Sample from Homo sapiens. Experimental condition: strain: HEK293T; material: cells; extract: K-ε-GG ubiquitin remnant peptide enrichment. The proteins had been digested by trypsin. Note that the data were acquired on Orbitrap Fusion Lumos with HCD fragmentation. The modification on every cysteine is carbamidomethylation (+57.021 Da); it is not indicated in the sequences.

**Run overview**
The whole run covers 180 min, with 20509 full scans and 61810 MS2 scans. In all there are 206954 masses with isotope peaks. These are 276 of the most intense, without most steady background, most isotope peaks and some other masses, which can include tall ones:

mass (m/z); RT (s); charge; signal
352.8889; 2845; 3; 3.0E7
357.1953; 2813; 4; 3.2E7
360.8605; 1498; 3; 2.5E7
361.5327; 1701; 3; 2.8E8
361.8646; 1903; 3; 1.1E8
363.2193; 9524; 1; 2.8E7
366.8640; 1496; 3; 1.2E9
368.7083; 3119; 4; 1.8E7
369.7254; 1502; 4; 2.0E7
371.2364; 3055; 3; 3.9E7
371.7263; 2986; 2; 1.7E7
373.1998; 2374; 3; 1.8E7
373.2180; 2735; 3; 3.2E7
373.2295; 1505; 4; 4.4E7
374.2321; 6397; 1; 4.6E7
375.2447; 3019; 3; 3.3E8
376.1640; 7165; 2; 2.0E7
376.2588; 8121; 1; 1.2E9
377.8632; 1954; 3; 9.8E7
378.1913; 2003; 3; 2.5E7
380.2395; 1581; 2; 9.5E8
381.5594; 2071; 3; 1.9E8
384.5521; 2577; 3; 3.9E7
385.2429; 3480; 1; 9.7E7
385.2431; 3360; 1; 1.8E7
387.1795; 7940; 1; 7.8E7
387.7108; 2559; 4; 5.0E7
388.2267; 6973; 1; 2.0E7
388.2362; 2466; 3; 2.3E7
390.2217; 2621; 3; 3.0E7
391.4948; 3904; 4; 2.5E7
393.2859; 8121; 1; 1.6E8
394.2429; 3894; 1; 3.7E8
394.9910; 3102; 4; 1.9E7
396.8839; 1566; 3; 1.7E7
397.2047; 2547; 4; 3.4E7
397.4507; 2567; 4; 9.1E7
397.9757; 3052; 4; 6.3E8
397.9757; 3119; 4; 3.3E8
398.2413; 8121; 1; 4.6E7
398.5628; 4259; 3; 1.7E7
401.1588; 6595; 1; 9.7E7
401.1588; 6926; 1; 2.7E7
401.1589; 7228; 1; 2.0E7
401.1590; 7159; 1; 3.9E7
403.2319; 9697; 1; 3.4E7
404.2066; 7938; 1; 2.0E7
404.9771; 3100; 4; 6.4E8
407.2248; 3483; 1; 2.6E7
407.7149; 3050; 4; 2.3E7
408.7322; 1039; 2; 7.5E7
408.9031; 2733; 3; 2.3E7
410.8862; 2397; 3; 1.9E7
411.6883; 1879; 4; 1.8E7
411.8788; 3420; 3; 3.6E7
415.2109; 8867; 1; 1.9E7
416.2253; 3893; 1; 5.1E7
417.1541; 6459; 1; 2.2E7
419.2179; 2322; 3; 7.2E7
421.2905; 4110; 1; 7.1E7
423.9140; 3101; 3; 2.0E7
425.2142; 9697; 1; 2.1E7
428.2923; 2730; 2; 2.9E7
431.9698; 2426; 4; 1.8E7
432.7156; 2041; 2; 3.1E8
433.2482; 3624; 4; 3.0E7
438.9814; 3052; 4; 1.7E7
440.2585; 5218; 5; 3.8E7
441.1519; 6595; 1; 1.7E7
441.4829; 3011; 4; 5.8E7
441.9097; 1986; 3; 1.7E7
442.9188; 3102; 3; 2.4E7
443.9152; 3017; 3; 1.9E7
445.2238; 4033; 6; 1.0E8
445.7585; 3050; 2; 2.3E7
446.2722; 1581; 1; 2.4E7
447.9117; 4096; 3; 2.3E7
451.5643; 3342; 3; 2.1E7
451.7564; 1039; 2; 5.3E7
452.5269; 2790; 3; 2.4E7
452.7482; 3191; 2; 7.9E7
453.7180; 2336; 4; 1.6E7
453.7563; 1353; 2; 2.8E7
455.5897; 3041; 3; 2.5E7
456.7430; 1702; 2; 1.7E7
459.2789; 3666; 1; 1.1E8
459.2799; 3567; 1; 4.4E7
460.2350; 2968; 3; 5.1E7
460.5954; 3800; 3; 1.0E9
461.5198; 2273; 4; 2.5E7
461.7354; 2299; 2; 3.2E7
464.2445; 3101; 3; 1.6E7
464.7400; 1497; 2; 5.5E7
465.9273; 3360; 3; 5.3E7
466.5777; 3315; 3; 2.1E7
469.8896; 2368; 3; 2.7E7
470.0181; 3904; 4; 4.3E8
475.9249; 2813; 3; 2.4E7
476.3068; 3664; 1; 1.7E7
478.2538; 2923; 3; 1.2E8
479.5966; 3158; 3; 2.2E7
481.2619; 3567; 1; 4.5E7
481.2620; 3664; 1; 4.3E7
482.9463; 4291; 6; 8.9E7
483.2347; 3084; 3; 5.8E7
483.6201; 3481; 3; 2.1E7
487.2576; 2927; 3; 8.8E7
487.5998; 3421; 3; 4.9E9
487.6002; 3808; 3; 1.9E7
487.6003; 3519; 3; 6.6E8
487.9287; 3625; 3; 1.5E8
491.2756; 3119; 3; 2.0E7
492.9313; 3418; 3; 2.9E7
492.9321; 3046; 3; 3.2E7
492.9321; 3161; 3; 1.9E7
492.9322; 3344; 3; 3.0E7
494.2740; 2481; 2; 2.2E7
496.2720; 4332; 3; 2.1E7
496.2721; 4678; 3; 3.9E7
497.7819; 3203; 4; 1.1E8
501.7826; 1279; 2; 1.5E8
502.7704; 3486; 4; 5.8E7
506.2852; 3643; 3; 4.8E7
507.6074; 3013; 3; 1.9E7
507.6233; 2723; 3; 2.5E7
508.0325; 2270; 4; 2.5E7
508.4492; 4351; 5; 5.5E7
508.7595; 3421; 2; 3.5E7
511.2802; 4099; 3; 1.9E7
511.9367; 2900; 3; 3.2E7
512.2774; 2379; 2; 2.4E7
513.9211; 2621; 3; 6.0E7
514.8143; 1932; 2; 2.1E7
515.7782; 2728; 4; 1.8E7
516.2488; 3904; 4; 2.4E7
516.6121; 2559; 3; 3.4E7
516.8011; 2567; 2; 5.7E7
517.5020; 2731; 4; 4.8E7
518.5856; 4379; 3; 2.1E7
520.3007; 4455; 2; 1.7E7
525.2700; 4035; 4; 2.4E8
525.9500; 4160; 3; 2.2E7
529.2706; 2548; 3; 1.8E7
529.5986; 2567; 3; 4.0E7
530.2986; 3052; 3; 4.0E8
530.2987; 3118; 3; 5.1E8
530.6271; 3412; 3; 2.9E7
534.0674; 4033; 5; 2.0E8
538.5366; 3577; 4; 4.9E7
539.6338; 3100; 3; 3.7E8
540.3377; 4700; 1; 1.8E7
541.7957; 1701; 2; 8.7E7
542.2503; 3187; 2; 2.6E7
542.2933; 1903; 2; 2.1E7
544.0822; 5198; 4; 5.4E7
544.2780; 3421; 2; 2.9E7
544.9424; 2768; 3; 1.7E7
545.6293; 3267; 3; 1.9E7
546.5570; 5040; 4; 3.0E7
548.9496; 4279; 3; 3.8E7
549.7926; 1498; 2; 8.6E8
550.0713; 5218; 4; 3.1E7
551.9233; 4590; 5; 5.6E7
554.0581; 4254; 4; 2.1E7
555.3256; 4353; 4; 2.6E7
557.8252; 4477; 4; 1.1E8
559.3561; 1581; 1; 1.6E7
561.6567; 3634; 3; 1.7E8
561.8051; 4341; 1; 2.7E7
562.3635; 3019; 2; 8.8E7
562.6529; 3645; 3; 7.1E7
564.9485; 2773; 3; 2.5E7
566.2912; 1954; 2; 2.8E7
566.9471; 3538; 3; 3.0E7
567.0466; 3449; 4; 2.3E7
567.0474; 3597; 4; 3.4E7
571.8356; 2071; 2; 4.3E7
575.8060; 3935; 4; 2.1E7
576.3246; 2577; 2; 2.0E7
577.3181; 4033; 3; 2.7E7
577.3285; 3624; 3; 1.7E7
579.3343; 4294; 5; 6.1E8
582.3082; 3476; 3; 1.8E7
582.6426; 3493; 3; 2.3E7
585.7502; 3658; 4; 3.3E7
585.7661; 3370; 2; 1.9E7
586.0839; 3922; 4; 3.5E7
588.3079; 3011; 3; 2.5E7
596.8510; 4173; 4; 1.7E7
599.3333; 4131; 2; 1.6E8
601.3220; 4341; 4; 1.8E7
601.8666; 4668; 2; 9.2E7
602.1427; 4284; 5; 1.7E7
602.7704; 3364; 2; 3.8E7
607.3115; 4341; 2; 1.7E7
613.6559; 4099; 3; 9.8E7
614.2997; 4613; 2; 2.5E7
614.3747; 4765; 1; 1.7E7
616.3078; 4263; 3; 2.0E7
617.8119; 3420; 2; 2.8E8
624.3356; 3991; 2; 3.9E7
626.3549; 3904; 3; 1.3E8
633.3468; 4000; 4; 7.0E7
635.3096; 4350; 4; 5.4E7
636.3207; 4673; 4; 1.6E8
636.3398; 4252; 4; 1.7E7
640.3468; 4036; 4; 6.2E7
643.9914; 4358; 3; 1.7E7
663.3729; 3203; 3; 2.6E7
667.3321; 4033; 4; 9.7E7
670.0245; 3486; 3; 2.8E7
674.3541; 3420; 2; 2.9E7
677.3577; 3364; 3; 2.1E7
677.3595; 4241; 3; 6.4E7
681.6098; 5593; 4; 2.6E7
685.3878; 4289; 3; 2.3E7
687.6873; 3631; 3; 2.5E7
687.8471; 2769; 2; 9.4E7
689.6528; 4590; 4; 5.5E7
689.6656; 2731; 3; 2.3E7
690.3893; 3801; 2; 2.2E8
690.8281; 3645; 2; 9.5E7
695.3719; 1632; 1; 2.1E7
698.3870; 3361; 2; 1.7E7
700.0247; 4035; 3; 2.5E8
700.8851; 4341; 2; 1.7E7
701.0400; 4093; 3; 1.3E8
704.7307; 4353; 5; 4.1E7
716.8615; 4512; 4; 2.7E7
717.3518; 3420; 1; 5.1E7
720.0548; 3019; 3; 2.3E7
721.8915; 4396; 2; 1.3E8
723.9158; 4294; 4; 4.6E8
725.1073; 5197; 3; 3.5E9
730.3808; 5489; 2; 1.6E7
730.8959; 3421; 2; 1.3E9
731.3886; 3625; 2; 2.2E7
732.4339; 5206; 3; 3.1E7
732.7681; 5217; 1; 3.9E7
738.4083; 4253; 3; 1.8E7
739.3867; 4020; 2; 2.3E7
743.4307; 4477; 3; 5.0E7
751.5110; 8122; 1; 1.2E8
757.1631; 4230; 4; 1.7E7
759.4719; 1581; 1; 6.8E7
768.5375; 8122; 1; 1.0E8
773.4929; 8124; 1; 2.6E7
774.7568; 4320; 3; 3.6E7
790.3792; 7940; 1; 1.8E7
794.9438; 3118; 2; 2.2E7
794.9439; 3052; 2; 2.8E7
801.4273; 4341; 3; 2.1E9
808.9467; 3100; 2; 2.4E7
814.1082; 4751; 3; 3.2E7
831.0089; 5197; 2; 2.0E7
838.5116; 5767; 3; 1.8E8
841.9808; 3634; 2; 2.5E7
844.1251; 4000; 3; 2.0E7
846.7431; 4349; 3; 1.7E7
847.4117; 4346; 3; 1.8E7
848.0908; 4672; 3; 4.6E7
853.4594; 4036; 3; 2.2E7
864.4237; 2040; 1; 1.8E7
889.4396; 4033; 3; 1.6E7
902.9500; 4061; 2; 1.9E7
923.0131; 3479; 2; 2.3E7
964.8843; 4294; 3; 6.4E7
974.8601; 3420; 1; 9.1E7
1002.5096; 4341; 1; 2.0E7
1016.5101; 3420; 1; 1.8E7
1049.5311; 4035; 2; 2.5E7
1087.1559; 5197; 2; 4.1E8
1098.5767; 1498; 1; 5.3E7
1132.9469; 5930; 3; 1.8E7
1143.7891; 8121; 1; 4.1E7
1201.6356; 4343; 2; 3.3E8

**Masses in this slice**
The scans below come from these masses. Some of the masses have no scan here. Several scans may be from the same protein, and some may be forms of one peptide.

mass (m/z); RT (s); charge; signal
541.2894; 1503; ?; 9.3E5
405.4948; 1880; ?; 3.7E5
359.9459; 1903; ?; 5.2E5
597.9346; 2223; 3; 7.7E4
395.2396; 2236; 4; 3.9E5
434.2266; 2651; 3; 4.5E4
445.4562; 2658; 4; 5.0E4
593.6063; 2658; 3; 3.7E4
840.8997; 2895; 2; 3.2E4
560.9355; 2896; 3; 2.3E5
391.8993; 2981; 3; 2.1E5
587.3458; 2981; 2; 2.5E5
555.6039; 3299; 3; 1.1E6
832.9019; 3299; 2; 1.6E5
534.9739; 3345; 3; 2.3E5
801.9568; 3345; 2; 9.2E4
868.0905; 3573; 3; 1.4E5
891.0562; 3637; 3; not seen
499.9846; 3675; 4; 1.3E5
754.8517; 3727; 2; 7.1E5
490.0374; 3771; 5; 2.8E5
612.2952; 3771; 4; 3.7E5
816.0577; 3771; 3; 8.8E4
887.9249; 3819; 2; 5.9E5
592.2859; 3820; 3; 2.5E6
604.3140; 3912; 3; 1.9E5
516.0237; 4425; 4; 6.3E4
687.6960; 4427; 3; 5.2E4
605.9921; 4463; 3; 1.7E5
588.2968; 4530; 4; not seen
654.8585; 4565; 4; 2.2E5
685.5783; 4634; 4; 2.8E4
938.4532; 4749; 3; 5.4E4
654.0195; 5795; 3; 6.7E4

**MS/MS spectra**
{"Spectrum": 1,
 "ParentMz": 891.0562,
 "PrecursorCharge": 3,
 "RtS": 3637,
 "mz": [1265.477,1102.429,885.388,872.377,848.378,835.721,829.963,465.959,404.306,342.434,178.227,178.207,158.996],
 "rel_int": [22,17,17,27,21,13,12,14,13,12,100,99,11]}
ID: [+42.0106]-SHKQIYYSDK[+114.0429]YDDEEFEYR (tentative, 40%); or [+42.0106]-SHK[+114.0429]QIYYSDKYDDEEFEYR (doubtful, 20%)
Too few site-determining ions to place the modification firmly.
Source protein: Cyclin-dependent kinases regulatory subunit 1 (CKS1B, P61024), if the peptide is right
Annotation (best match): 872.377 is y6, 1102.429 is y8 +DD, 1265.477 is y9 +Y, 885.388 is prec-NH3^3

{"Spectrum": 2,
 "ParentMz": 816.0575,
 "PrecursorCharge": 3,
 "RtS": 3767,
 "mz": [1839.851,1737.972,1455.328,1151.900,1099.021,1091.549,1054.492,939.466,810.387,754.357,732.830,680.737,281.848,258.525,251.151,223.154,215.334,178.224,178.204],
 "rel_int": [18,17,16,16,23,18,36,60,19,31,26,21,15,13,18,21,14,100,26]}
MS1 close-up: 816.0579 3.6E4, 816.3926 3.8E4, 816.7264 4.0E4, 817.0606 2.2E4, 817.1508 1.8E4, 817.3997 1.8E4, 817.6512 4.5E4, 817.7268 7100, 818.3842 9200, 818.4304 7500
ID: HLNEIDLFHCIDPNDSK[+114.0429]HK (fairly confident, 85%)
Source protein: Prostaglandin E synthase 3 (PTGES3, Q15185)
Annotation: 939.466 is y7, 1054.492 is y8 +D, 732.830 is y11^2 +HCI, 1839.851 is y14 +DLF, 251.151 is b2 +HL, 754.357 is b12^2, 223.154 is a2, 810.387 is prec-NH3^3

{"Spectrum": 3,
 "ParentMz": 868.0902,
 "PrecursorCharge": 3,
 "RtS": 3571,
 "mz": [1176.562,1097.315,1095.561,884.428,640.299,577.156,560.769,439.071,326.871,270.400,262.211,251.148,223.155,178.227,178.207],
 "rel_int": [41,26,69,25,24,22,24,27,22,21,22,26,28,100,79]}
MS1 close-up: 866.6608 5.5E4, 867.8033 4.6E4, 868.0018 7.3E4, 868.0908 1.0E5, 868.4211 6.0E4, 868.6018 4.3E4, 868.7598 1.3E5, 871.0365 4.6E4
ID: HLNEIDLFHCIDPNDSKHK[+114.0429]R (doubtful, 30%); or HLNEIDLFHCIDPNDSK[+114.0429]HKR (doubtful, 30%)
Too few site-determining ions to place the modification firmly.
Source protein: Prostaglandin E synthase 3 (PTGES3, Q15185), if the peptide is right
Annotation (best match): 1095.561 is y8, 884.428 is y13^2, 1176.562 is y18^2, 251.148 is b2 +HL, 640.299 is b10^2, 223.155 is a2

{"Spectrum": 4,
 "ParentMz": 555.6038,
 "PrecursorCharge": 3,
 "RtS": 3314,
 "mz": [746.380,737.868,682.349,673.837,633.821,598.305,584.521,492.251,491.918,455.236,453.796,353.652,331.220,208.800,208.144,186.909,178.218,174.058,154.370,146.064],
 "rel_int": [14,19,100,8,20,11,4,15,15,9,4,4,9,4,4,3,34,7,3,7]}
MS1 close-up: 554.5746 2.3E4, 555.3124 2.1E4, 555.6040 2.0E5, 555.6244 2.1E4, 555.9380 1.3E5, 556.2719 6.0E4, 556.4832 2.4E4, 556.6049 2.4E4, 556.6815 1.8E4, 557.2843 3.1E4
ID: [+42.0106]-MQPASAK[+114.0429]WYDRR (fairly confident, 90%)
Source protein: Prostaglandin E synthase 3 (PTGES3, Q15185)
Annotation: 331.220 is y2 +RR, 598.305 is y8^2, 633.821 is y9^2 +A, 682.349 is y10^2 +P, 455.236 is y10^3, 746.380 is y11^2 +Q, 174.058 is b1 +[+42.0106]-M, 673.837 is y10-NH3^2, 737.868 is y11-NH3^2, 146.064 is a1

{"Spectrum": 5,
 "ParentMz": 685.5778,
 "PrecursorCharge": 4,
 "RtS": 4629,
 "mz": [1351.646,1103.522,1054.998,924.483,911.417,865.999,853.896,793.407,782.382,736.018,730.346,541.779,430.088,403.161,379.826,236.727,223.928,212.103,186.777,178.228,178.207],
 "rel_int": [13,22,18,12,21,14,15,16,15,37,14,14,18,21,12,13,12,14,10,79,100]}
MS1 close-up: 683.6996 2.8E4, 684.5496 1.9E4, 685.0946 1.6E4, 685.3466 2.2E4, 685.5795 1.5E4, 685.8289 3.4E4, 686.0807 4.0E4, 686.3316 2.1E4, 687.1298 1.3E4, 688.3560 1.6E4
ID: EQYIPNEEFLHSDLLEDSK[+114.0429]YR (tentative, 60%)
Source protein: Arylamine N-acetyltransferase 1 (NAT1, P18440), if the peptide is right
Annotation: 782.382 is y5, 911.417 is y6 +E, 1054.998 is y16^2, 1103.522 is y17^2 +P, 736.018 is y17^3, 730.346 is y11-NH3^2, 403.161 is b3-H2O

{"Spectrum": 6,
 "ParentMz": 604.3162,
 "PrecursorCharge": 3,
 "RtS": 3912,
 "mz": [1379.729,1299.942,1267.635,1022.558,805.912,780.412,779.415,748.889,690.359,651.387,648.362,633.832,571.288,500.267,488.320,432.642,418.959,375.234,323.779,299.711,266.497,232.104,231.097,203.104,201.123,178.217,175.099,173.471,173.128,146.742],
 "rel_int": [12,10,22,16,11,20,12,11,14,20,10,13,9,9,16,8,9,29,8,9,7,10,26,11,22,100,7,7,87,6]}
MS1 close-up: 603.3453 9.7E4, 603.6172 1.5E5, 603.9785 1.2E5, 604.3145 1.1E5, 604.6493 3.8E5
ID: TVTEIDEK[+114.0429]EYISLR picked at isotope +1 (confident, 99%)
Source protein: Proteasome activator complex subunit 3 (PSME3, P61289)
Annotation: 375.234 is y3 +SLR, 488.320 is y4 +I, 651.387 is y5 +Y, 780.412 is y6 +E, 1022.558 is y7 +K[+114.0429], 633.832 is y9^2 +DE, 1379.729 is y10 +I, 690.359 is y10^2, 201.123 is b2 +TV, 173.128 is a2, 203.104 is internal TE-CO, 231.097 is internal TE

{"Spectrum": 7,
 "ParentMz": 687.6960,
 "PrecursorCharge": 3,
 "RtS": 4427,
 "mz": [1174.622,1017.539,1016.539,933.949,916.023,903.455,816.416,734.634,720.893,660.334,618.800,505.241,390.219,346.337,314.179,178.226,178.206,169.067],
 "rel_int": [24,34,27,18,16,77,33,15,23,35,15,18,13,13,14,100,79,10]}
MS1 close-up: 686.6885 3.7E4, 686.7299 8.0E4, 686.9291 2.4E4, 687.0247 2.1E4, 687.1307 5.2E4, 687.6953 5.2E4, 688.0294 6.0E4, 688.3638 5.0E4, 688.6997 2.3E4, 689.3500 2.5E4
ID: NKFDVQK[+114.0429]ALSGVLEQDR (fairly confident, 85%)
Source protein: HBS1-like protein (HBS1L, Q9Y450)
Annotation: 660.334 is y5, 816.416 is y7 +GV, 903.455 is y8 +S, 1016.539 is y9 +L, 390.219 is b3 +NKF, 505.241 is b4 +D, 1017.539 is y9 13C

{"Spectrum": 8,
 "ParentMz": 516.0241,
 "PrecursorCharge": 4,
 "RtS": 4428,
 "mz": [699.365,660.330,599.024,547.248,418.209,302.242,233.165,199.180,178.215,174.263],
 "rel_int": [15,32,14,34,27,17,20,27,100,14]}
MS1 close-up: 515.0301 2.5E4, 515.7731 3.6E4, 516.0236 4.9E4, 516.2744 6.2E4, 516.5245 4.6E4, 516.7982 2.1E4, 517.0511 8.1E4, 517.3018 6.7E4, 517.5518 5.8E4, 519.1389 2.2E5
ID: NK[+114.0429]FDVQKALSGVLEQDR (doubtful, 30%); or NKFDVQK[+114.0429]ALSGVLEQDR (doubtful, 30%)
Too few site-determining ions to place the modification firmly.
Source protein: HBS1-like protein (HBS1L, Q9Y450), if the peptide is right
Annotation (best match): 418.209 is y3 +QDR, 547.248 is y4 +E, 660.330 is y5 +L

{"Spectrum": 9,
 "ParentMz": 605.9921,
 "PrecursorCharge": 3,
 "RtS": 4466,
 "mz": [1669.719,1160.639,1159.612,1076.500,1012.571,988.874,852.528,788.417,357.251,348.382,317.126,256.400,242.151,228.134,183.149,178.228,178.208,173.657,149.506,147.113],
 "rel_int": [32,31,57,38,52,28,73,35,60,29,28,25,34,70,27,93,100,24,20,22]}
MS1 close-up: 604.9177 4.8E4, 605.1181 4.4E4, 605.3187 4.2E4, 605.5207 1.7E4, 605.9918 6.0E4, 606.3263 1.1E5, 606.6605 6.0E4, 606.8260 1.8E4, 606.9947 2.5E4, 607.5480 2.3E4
ID: INVGCIFCGPK[+114.0429]VPIK (fairly confident, 90%)
Source protein: HBS1-like protein (HBS1L, Q9Y450)
Annotation: 147.113 is y1 +K, 357.251 is y3 +PI, 852.528 is y7, 1012.571 is y8 +C, 1159.612 is y9 +F, 228.134 is b2 +IN, 317.126 is internal VGC

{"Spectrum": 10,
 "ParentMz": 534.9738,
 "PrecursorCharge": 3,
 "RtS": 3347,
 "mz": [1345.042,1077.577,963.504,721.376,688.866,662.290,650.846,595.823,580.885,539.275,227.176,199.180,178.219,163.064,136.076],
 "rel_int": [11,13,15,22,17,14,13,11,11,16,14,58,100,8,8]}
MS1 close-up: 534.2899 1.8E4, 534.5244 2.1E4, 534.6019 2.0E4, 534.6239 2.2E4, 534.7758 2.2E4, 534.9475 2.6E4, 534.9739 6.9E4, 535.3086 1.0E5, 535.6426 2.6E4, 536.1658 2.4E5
ID: LISVLNK[+114.0429]STGEVTK (fairly confident, 90%)
Source protein: HBS1-like protein (HBS1L, Q9Y450)
Annotation: 721.376 is y7, 963.504 is y8 +K[+114.0429], 539.275 is y9^2 +N, 595.823 is y10^2 +L, 688.866 is y12^2 +SV, 227.176 is b2 +LI, 199.180 is a2

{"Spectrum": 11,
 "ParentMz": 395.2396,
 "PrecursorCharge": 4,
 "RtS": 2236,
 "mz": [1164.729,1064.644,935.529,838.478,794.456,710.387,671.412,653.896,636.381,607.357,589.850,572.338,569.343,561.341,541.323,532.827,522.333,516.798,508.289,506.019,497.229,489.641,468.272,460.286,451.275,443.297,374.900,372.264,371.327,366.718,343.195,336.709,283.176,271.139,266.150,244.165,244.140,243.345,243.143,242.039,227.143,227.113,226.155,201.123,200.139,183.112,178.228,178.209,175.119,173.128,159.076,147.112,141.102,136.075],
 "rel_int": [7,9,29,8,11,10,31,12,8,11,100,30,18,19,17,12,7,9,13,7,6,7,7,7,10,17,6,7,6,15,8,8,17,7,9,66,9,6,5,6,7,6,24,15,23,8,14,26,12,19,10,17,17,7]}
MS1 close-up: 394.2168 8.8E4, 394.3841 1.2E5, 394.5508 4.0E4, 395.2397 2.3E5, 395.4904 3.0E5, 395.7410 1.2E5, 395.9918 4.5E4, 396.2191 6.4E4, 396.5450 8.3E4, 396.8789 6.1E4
ID: LSAKPPAK[+114.0429]VEAKPK (leaning, 80%); or LSAK[+114.0429]PPAKVEAKPK (doubtful, 15%)
Too few site-determining ions to place the modification firmly.
Source protein: Non-histone chromosomal protein HMG-14 (HMGN1, P05114)
Annotation (best match): 147.112 is y1 +K, 244.165 is y2 +P, 372.264 is y3 +K, 443.297 is y4 +A, 572.338 is y5 +E, 671.412 is y6 +V, 541.323 is y9^2 +PAK[+114.0429], 589.850 is y10^2 +P, 653.896 is y11^2 +K, 201.123 is b2 +LS, 226.155 is y2-H2O, 227.143 is y2-NH3, 183.112 is b2-H2O, 173.128 is a2, 159.076 is internal SA, 200.139 is internal AK, 266.150 is internal PPA, 508.289 is internal PPAK[+114.0429], 607.357 is internal PPAK[+114.0429]V, 710.387 is internal PAK[+114.0429]VEA

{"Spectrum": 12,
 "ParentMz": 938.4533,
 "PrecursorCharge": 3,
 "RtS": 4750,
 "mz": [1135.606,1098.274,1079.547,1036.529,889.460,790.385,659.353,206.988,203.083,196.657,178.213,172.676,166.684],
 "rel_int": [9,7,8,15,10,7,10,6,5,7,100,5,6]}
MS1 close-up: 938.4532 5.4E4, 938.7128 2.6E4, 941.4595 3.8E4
ID: RLDECEEAFQGTK[+114.0429]VFVMPNGMLK (tentative, 60%)
Source protein: Proteasome activator complex subunit 3 (PSME3, P61289), if the peptide is right
Annotation: 659.353 is y6, 889.460 is y8 +VM, 1036.529 is y9 +F, 1135.606 is y10 +V

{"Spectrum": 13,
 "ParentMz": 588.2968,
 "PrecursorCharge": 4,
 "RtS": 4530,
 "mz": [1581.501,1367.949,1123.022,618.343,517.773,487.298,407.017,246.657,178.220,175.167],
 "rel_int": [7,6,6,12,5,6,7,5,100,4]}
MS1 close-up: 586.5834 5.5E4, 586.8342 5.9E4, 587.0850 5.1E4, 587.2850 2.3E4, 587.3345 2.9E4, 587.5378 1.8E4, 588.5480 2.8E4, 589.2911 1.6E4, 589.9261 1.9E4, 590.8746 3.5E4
ID: FYQHK[+114.0429]FPEVEDVVMVNVR (tentative, 60%)
Source protein: Eukaryotic translation initiation factor 2 subunit 1 (EIF2S1, P05198), if the peptide is right
Annotation: 487.298 is y4, 618.343 is y5 +M

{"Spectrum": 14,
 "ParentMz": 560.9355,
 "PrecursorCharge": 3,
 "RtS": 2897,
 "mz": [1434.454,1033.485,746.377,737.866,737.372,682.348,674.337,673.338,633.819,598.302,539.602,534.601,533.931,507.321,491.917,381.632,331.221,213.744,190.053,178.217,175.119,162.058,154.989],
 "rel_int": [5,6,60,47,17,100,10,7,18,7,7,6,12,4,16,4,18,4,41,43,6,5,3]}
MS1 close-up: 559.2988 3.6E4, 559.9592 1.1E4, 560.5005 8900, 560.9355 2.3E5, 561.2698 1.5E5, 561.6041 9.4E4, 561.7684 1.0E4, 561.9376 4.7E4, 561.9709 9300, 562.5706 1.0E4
Relative to scan 4, the neutral mass is about 16.00 Da heavier. Recurring here: that scan's y2, y8^2, y9^2, y10^2 and y11^2. Moved by the same mass: that scan's b1 to 190.053.
ID: [+42.0106]-M[+15.9949]QPASAK[+114.0429]WYDRR (confident, 99%)
Source protein: Prostaglandin E synthase 3 (PTGES3, Q15185)
Annotation: 175.119 is y1 +R, 331.221 is y2 +R, 598.302 is y8^2, 633.819 is y9^2 +A, 682.348 is y10^2 +P, 746.377 is y11^2 +Q, 190.053 is b1 +[+42.0106]-M[+15.9949], 673.338 is y10-H2O^2, 737.372 is y11-H2O^2, 737.866 is y11-NH3^2, 162.058 is a1, 539.602 is prec-CH4SO^3

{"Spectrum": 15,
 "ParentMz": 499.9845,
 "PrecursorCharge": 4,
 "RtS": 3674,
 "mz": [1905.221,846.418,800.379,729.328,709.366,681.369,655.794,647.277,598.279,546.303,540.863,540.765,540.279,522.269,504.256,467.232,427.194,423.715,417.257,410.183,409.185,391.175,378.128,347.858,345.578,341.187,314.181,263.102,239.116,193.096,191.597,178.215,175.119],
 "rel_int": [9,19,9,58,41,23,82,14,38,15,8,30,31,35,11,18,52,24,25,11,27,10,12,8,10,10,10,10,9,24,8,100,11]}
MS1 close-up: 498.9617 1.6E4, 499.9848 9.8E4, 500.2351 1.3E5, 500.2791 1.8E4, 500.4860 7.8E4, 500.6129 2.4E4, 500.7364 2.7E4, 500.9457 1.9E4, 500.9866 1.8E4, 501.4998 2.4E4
ID: HTTSIFDDFSHYEK[+114.0429]R (confident, 99%)
Source protein: YTH domain-containing family protein 2 (YTHDF2, Q9Y5A9)
Annotation: 175.119 is y1 +R, 417.257 is y2 +K[+114.0429], 546.303 is y3 +E, 709.366 is y4 +Y, 846.418 is y5 +H, 423.715 is y5^2, 467.232 is y6^2 +S, 540.765 is y7^2 +F, 598.279 is y8^2 +D, 655.794 is y9^2 +D, 729.328 is y10^2 +F, 239.116 is b2 +HT, 427.194 is b4 +TS, 540.279 is b5 +I, 647.277 is y9-NH3^2, 409.185 is b4-H2O, 522.269 is b5-H2O, 263.102 is internal FD, 378.128 is internal FDD

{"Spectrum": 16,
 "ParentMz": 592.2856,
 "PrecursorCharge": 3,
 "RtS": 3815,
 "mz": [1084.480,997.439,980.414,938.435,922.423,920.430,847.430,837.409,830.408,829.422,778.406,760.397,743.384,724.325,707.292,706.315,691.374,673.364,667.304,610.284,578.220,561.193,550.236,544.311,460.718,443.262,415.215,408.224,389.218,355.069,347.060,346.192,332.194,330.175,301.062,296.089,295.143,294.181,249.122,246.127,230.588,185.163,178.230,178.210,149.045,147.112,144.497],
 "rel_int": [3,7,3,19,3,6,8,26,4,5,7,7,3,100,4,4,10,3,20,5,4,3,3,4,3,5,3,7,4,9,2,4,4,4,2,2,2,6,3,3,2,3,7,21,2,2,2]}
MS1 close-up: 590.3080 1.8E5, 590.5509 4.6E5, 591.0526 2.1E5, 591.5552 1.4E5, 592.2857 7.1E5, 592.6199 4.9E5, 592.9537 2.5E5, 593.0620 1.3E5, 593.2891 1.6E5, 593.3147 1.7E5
ID: SK[+114.0429]LTFSCLGGSDNFK (confident, 99%)
Source protein: Prostaglandin E synthase 3 (PTGES3, Q15185)
Annotation: 147.112 is y1 +K, 294.181 is y2 +F, 408.224 is y3 +N, 610.284 is y5 +SD, 667.304 is y6 +G, 724.325 is y7 +G, 837.409 is y8 +L, 997.439 is y9 +C, 1084.480 is y10 +S, 330.175 is b2 +SK[+114.0429], 443.262 is b3 +L, 544.311 is b4 +T, 691.374 is b5 +F, 346.192 is b5^2, 778.406 is b6 +S, 938.435 is b7 +C, 706.315 is y7-H2O, 707.292 is y7-NH3, 980.414 is y9-NH3, 673.364 is b5-H2O, 760.397 is b6-H2O, 920.430 is b7-H2O, 460.718 is b7-H2O^2, 249.122 is internal TF

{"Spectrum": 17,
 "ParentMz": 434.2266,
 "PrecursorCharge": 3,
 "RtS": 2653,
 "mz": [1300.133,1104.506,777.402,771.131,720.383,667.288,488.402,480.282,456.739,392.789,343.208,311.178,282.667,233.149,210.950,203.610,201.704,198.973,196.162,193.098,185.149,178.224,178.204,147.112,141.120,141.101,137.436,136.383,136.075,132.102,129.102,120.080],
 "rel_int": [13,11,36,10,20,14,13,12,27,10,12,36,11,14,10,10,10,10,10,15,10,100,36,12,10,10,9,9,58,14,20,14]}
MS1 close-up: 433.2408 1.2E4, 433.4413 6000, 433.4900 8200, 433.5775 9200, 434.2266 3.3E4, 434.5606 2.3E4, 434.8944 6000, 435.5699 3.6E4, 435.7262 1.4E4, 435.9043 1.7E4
ID: RK[+114.0429]SYAGYQTL (fairly confident, 90%)
Source protein: Isoform LAMP-2B of Lysosome-associated membrane glycoprotein 2 (LAMP2, P13473-2)
Annotation: 132.102 is y1 +L, 233.149 is y2 +T, 720.383 is b5, 777.402 is b6 +G, 136.075 is imm. Y

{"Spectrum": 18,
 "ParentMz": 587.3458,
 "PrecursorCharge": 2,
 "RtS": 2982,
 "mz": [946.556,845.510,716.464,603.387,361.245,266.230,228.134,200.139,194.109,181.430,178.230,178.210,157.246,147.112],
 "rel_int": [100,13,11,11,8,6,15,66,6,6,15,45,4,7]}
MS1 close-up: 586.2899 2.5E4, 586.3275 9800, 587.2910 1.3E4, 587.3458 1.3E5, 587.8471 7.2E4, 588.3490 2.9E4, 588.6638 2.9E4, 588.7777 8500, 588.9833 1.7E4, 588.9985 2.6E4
ID: NITELK[+114.0429]TLK (confident, 99%)
Source protein: Replication factor C subunit 5 (RFC5, P40937)
Annotation: 147.112 is y1 +K, 361.245 is y3 +TL, 603.387 is y4 +K[+114.0429], 716.464 is y5 +L, 845.510 is y6 +E, 946.556 is y7 +T, 228.134 is b2 +NI, 200.139 is a2

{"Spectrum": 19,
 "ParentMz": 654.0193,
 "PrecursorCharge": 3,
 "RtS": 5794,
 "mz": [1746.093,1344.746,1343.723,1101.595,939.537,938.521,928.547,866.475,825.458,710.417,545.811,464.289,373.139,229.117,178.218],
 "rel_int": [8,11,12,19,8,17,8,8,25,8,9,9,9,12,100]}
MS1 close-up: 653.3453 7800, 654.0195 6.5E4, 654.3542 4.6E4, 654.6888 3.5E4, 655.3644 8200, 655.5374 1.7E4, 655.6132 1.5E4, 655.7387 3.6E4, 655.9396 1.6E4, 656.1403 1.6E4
ID: LN[+0.9840]SSTIK[+114.0429]YLDFVFAVK (fairly confident, 90%)
Source protein: Isoform LAMP-2B of Lysosome-associated membrane glycoprotein 2 (LAMP2, P13473-2) (or a close relative)
Annotation: 464.289 is y4, 710.417 is y6 +FV, 825.458 is y7 +D, 938.521 is y8 +L, 1101.595 is y9 +Y, 1343.723 is y10 +K[+114.0429], 866.475 is y14^2, 229.117 is b2 +LN[+0.9840]

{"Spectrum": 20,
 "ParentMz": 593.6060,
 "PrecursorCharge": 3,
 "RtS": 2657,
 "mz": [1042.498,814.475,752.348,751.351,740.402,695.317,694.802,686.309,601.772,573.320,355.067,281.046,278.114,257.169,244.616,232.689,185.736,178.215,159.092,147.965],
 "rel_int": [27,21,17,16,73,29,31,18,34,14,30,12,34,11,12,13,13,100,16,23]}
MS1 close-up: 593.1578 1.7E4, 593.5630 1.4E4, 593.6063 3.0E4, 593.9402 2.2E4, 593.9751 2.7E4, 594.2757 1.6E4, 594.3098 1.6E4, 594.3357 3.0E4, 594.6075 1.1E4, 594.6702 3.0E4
ID: YNIWCSTEHGNK[+114.0429]R (fairly confident, 90%)
Source protein: YTH domain-containing family protein 2 (YTHDF2, Q9Y5A9)
Annotation: 1042.498 is y8, 601.772 is y9^2 +C, 694.802 is y10^2 +W, 751.351 is y11^2 +I, 278.114 is b2 +YN, 686.309 is y10-NH3^2, 159.092 is imm. W

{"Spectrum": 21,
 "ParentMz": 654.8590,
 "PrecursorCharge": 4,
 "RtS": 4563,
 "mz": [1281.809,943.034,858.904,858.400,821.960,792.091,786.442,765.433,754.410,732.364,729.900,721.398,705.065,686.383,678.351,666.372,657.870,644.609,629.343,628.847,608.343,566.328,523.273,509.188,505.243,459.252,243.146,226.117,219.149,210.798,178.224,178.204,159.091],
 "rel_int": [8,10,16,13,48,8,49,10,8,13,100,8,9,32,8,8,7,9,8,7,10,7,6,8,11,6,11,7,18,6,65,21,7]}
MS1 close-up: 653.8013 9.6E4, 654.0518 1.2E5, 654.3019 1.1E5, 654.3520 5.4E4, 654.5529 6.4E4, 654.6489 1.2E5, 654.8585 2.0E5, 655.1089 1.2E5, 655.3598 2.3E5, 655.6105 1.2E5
ID: NKFDVQK[+114.0429]ALSGVLEQDRVQSLK (fairly confident, 90%)
Source protein: HBS1-like protein (HBS1L, Q9Y450)
Annotation: 608.343 is y10^2, 657.870 is y11^2 +V, 686.383 is y12^2 +G, 729.900 is y13^2 +S, 786.442 is y14^2 +L, 821.960 is y15^2 +A, 943.034 is y16^2 +K[+114.0429], 792.091 is y20^3, 243.146 is b2 +NK, 505.243 is b4 +FD, 732.364 is b6 +VQ, 523.273 is b8^2 +K[+114.0429]A, 721.398 is y13-NH3^2, 226.117 is b2-NH3

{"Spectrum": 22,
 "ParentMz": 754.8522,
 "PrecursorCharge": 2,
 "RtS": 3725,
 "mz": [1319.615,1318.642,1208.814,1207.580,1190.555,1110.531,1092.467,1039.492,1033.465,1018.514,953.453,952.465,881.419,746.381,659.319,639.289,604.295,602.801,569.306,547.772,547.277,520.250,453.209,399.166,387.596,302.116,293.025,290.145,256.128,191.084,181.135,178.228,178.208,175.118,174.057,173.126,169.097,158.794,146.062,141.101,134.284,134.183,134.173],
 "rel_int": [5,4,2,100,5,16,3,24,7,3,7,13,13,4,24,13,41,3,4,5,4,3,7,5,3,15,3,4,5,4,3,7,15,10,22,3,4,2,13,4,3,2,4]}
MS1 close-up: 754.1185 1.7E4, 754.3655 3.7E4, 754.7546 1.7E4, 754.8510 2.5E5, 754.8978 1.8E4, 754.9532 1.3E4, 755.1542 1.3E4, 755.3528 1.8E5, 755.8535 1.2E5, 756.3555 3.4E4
Against scan 4, the neutral mass is about 156.10 Da lighter. Shared peaks include that scan's b1. Moved by the same mass, divided by the ion's charge: scan 4's y2 to 175.118 (y1 here), y8^2 to 520.250 (y7^2 here), y10^2 to 604.295 (y9^2 here).
ID: [+42.0106]-MQPASAK[+114.0429]WYDR (confident, 99%)
Source protein: Prostaglandin E synthase 3 (PTGES3, Q15185)
Annotation: 175.118 is y1 +R, 290.145 is y2 +D, 453.209 is y3 +Y, 639.289 is y4 +W, 881.419 is y5 +K[+114.0429], 952.465 is y6 +A, 1039.492 is y7 +S, 520.250 is y7^2, 1110.531 is y8 +A, 1207.580 is y9 +P, 604.295 is y9^2, 174.057 is b1 +[+42.0106]-M, 302.116 is b2 +Q, 399.166 is b3 +P, 1190.555 is y9-NH3, 659.319 is y10-H2O^2, 146.062 is a1, 141.101 is internal PA-CO, 169.097 is internal PA, 256.128 is internal PAS, 569.306 is internal PASAK[+114.0429]

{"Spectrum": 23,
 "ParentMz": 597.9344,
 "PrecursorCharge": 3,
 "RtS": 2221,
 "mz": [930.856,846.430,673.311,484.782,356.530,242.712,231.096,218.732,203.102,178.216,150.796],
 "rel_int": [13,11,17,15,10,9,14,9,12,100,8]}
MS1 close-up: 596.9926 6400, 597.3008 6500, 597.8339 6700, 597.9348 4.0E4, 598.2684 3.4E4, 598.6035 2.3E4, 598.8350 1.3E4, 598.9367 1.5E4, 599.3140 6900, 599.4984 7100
ID: TEESPASDEAGEK[+114.0429]EAK (tentative, 55%)
Source protein: Non-histone chromosomal protein HMG-14 (HMGN1, P05114), if the peptide is right
Annotation: 846.430 is y7, 673.311 is y12^2, 231.096 is b2 +TE, 203.102 is a2

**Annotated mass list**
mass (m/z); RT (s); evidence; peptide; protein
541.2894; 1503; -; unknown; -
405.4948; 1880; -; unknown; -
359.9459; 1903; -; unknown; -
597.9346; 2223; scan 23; TEESPASDEAGEK[+114.0429]EAK (uncertain); HMGN1, if the peptide is right
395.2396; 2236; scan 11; LSAKPPAK[+114.0429]VEAKPK (site uncertain); HMGN1
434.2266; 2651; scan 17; RK[+114.0429]SYAGYQTL; LAMP2
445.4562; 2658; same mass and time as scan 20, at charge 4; YNIWCSTEHGNK[+114.0429]R; YTHDF2
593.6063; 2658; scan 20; YNIWCSTEHGNK[+114.0429]R; YTHDF2
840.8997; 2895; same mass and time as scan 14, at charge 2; [+42.0106]-M[+15.9949]QPASAK[+114.0429]WYDRR; PTGES3
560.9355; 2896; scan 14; [+42.0106]-M[+15.9949]QPASAK[+114.0429]WYDRR; PTGES3
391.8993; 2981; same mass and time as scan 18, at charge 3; NITELK[+114.0429]TLK; RFC5
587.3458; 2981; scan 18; NITELK[+114.0429]TLK; RFC5
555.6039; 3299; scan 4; [+42.0106]-MQPASAK[+114.0429]WYDRR; PTGES3
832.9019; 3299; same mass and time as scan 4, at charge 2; [+42.0106]-MQPASAK[+114.0429]WYDRR; PTGES3
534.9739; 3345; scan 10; LISVLNK[+114.0429]STGEVTK; HBS1L
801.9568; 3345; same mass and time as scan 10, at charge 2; LISVLNK[+114.0429]STGEVTK; HBS1L
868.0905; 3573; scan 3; HLNEIDLFHCIDPNDSKHK[+114.0429]R (only a guess); PTGES3, if the peptide is right
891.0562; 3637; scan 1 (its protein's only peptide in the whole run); [+42.0106]-SHKQIYYSDK[+114.0429]YDDEEFEYR (only a guess); CKS1B, if the peptide is right (rests on one peptide)
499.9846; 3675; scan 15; HTTSIFDDFSHYEK[+114.0429]R; YTHDF2
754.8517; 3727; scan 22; [+42.0106]-MQPASAK[+114.0429]WYDR; PTGES3
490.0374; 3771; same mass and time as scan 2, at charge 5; HLNEIDLFHCIDPNDSK[+114.0429]HK; PTGES3
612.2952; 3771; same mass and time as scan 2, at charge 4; HLNEIDLFHCIDPNDSK[+114.0429]HK; PTGES3
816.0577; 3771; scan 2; HLNEIDLFHCIDPNDSK[+114.0429]HK; PTGES3
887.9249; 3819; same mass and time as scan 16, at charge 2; SK[+114.0429]LTFSCLGGSDNFK; PTGES3
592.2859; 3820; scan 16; SK[+114.0429]LTFSCLGGSDNFK; PTGES3
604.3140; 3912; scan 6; TVTEIDEK[+114.0429]EYISLR picked at isotope +1; PSME3
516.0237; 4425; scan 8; NK[+114.0429]FDVQKALSGVLEQDR (only a guess); HBS1L, if the peptide is right
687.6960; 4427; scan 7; NKFDVQK[+114.0429]ALSGVLEQDR; HBS1L
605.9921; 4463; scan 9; INVGCIFCGPK[+114.0429]VPIK; HBS1L
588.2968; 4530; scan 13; FYQHK[+114.0429]FPEVEDVVMVNVR (uncertain); EIF2S1, if the peptide is right
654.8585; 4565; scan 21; NKFDVQK[+114.0429]ALSGVLEQDRVQSLK; HBS1L
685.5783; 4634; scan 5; EQYIPNEEFLHSDLLEDSK[+114.0429]YR (uncertain); NAT1, if the peptide is right
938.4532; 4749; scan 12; RLDECEEAFQGTK[+114.0429]VFVMPNGMLK (uncertain); PSME3, if the peptide is right
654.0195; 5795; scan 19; LN[+0.9840]SSTIK[+114.0429]YLDFVFAVK; LAMP2 (or a close relative)

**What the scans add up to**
- Scans 2, 4, 14, 16 and 22: 4 peptides of Prostaglandin E synthase 3 (PTGES3, Q15185). These scans cover residues 1-12 and 34-67 of its 160 residues. Scan 3 may belong here too.
- Scans 7, 9, 10 and 21: 4 peptides of HBS1-like protein (HBS1L, Q9Y450). These scans cover residues 108-129, 562-576 and 616-629 of its 684 residues. Scan 8 may belong here too.
- Scans 15 and 20: 2 peptides of YTH domain-containing family protein 2 (YTHDF2, Q9Y5A9). These scans cover residues 429-441 and 549-563 of its 579 residues.
- Scans 17 and 19: 2 peptides of Isoform LAMP-2B of Lysosome-associated membrane glycoprotein 2 (LAMP2, P13473-2). These scans cover residues 274-289 and 401-410 of its 410 residues. 1 of the peptides could also come from a close relative.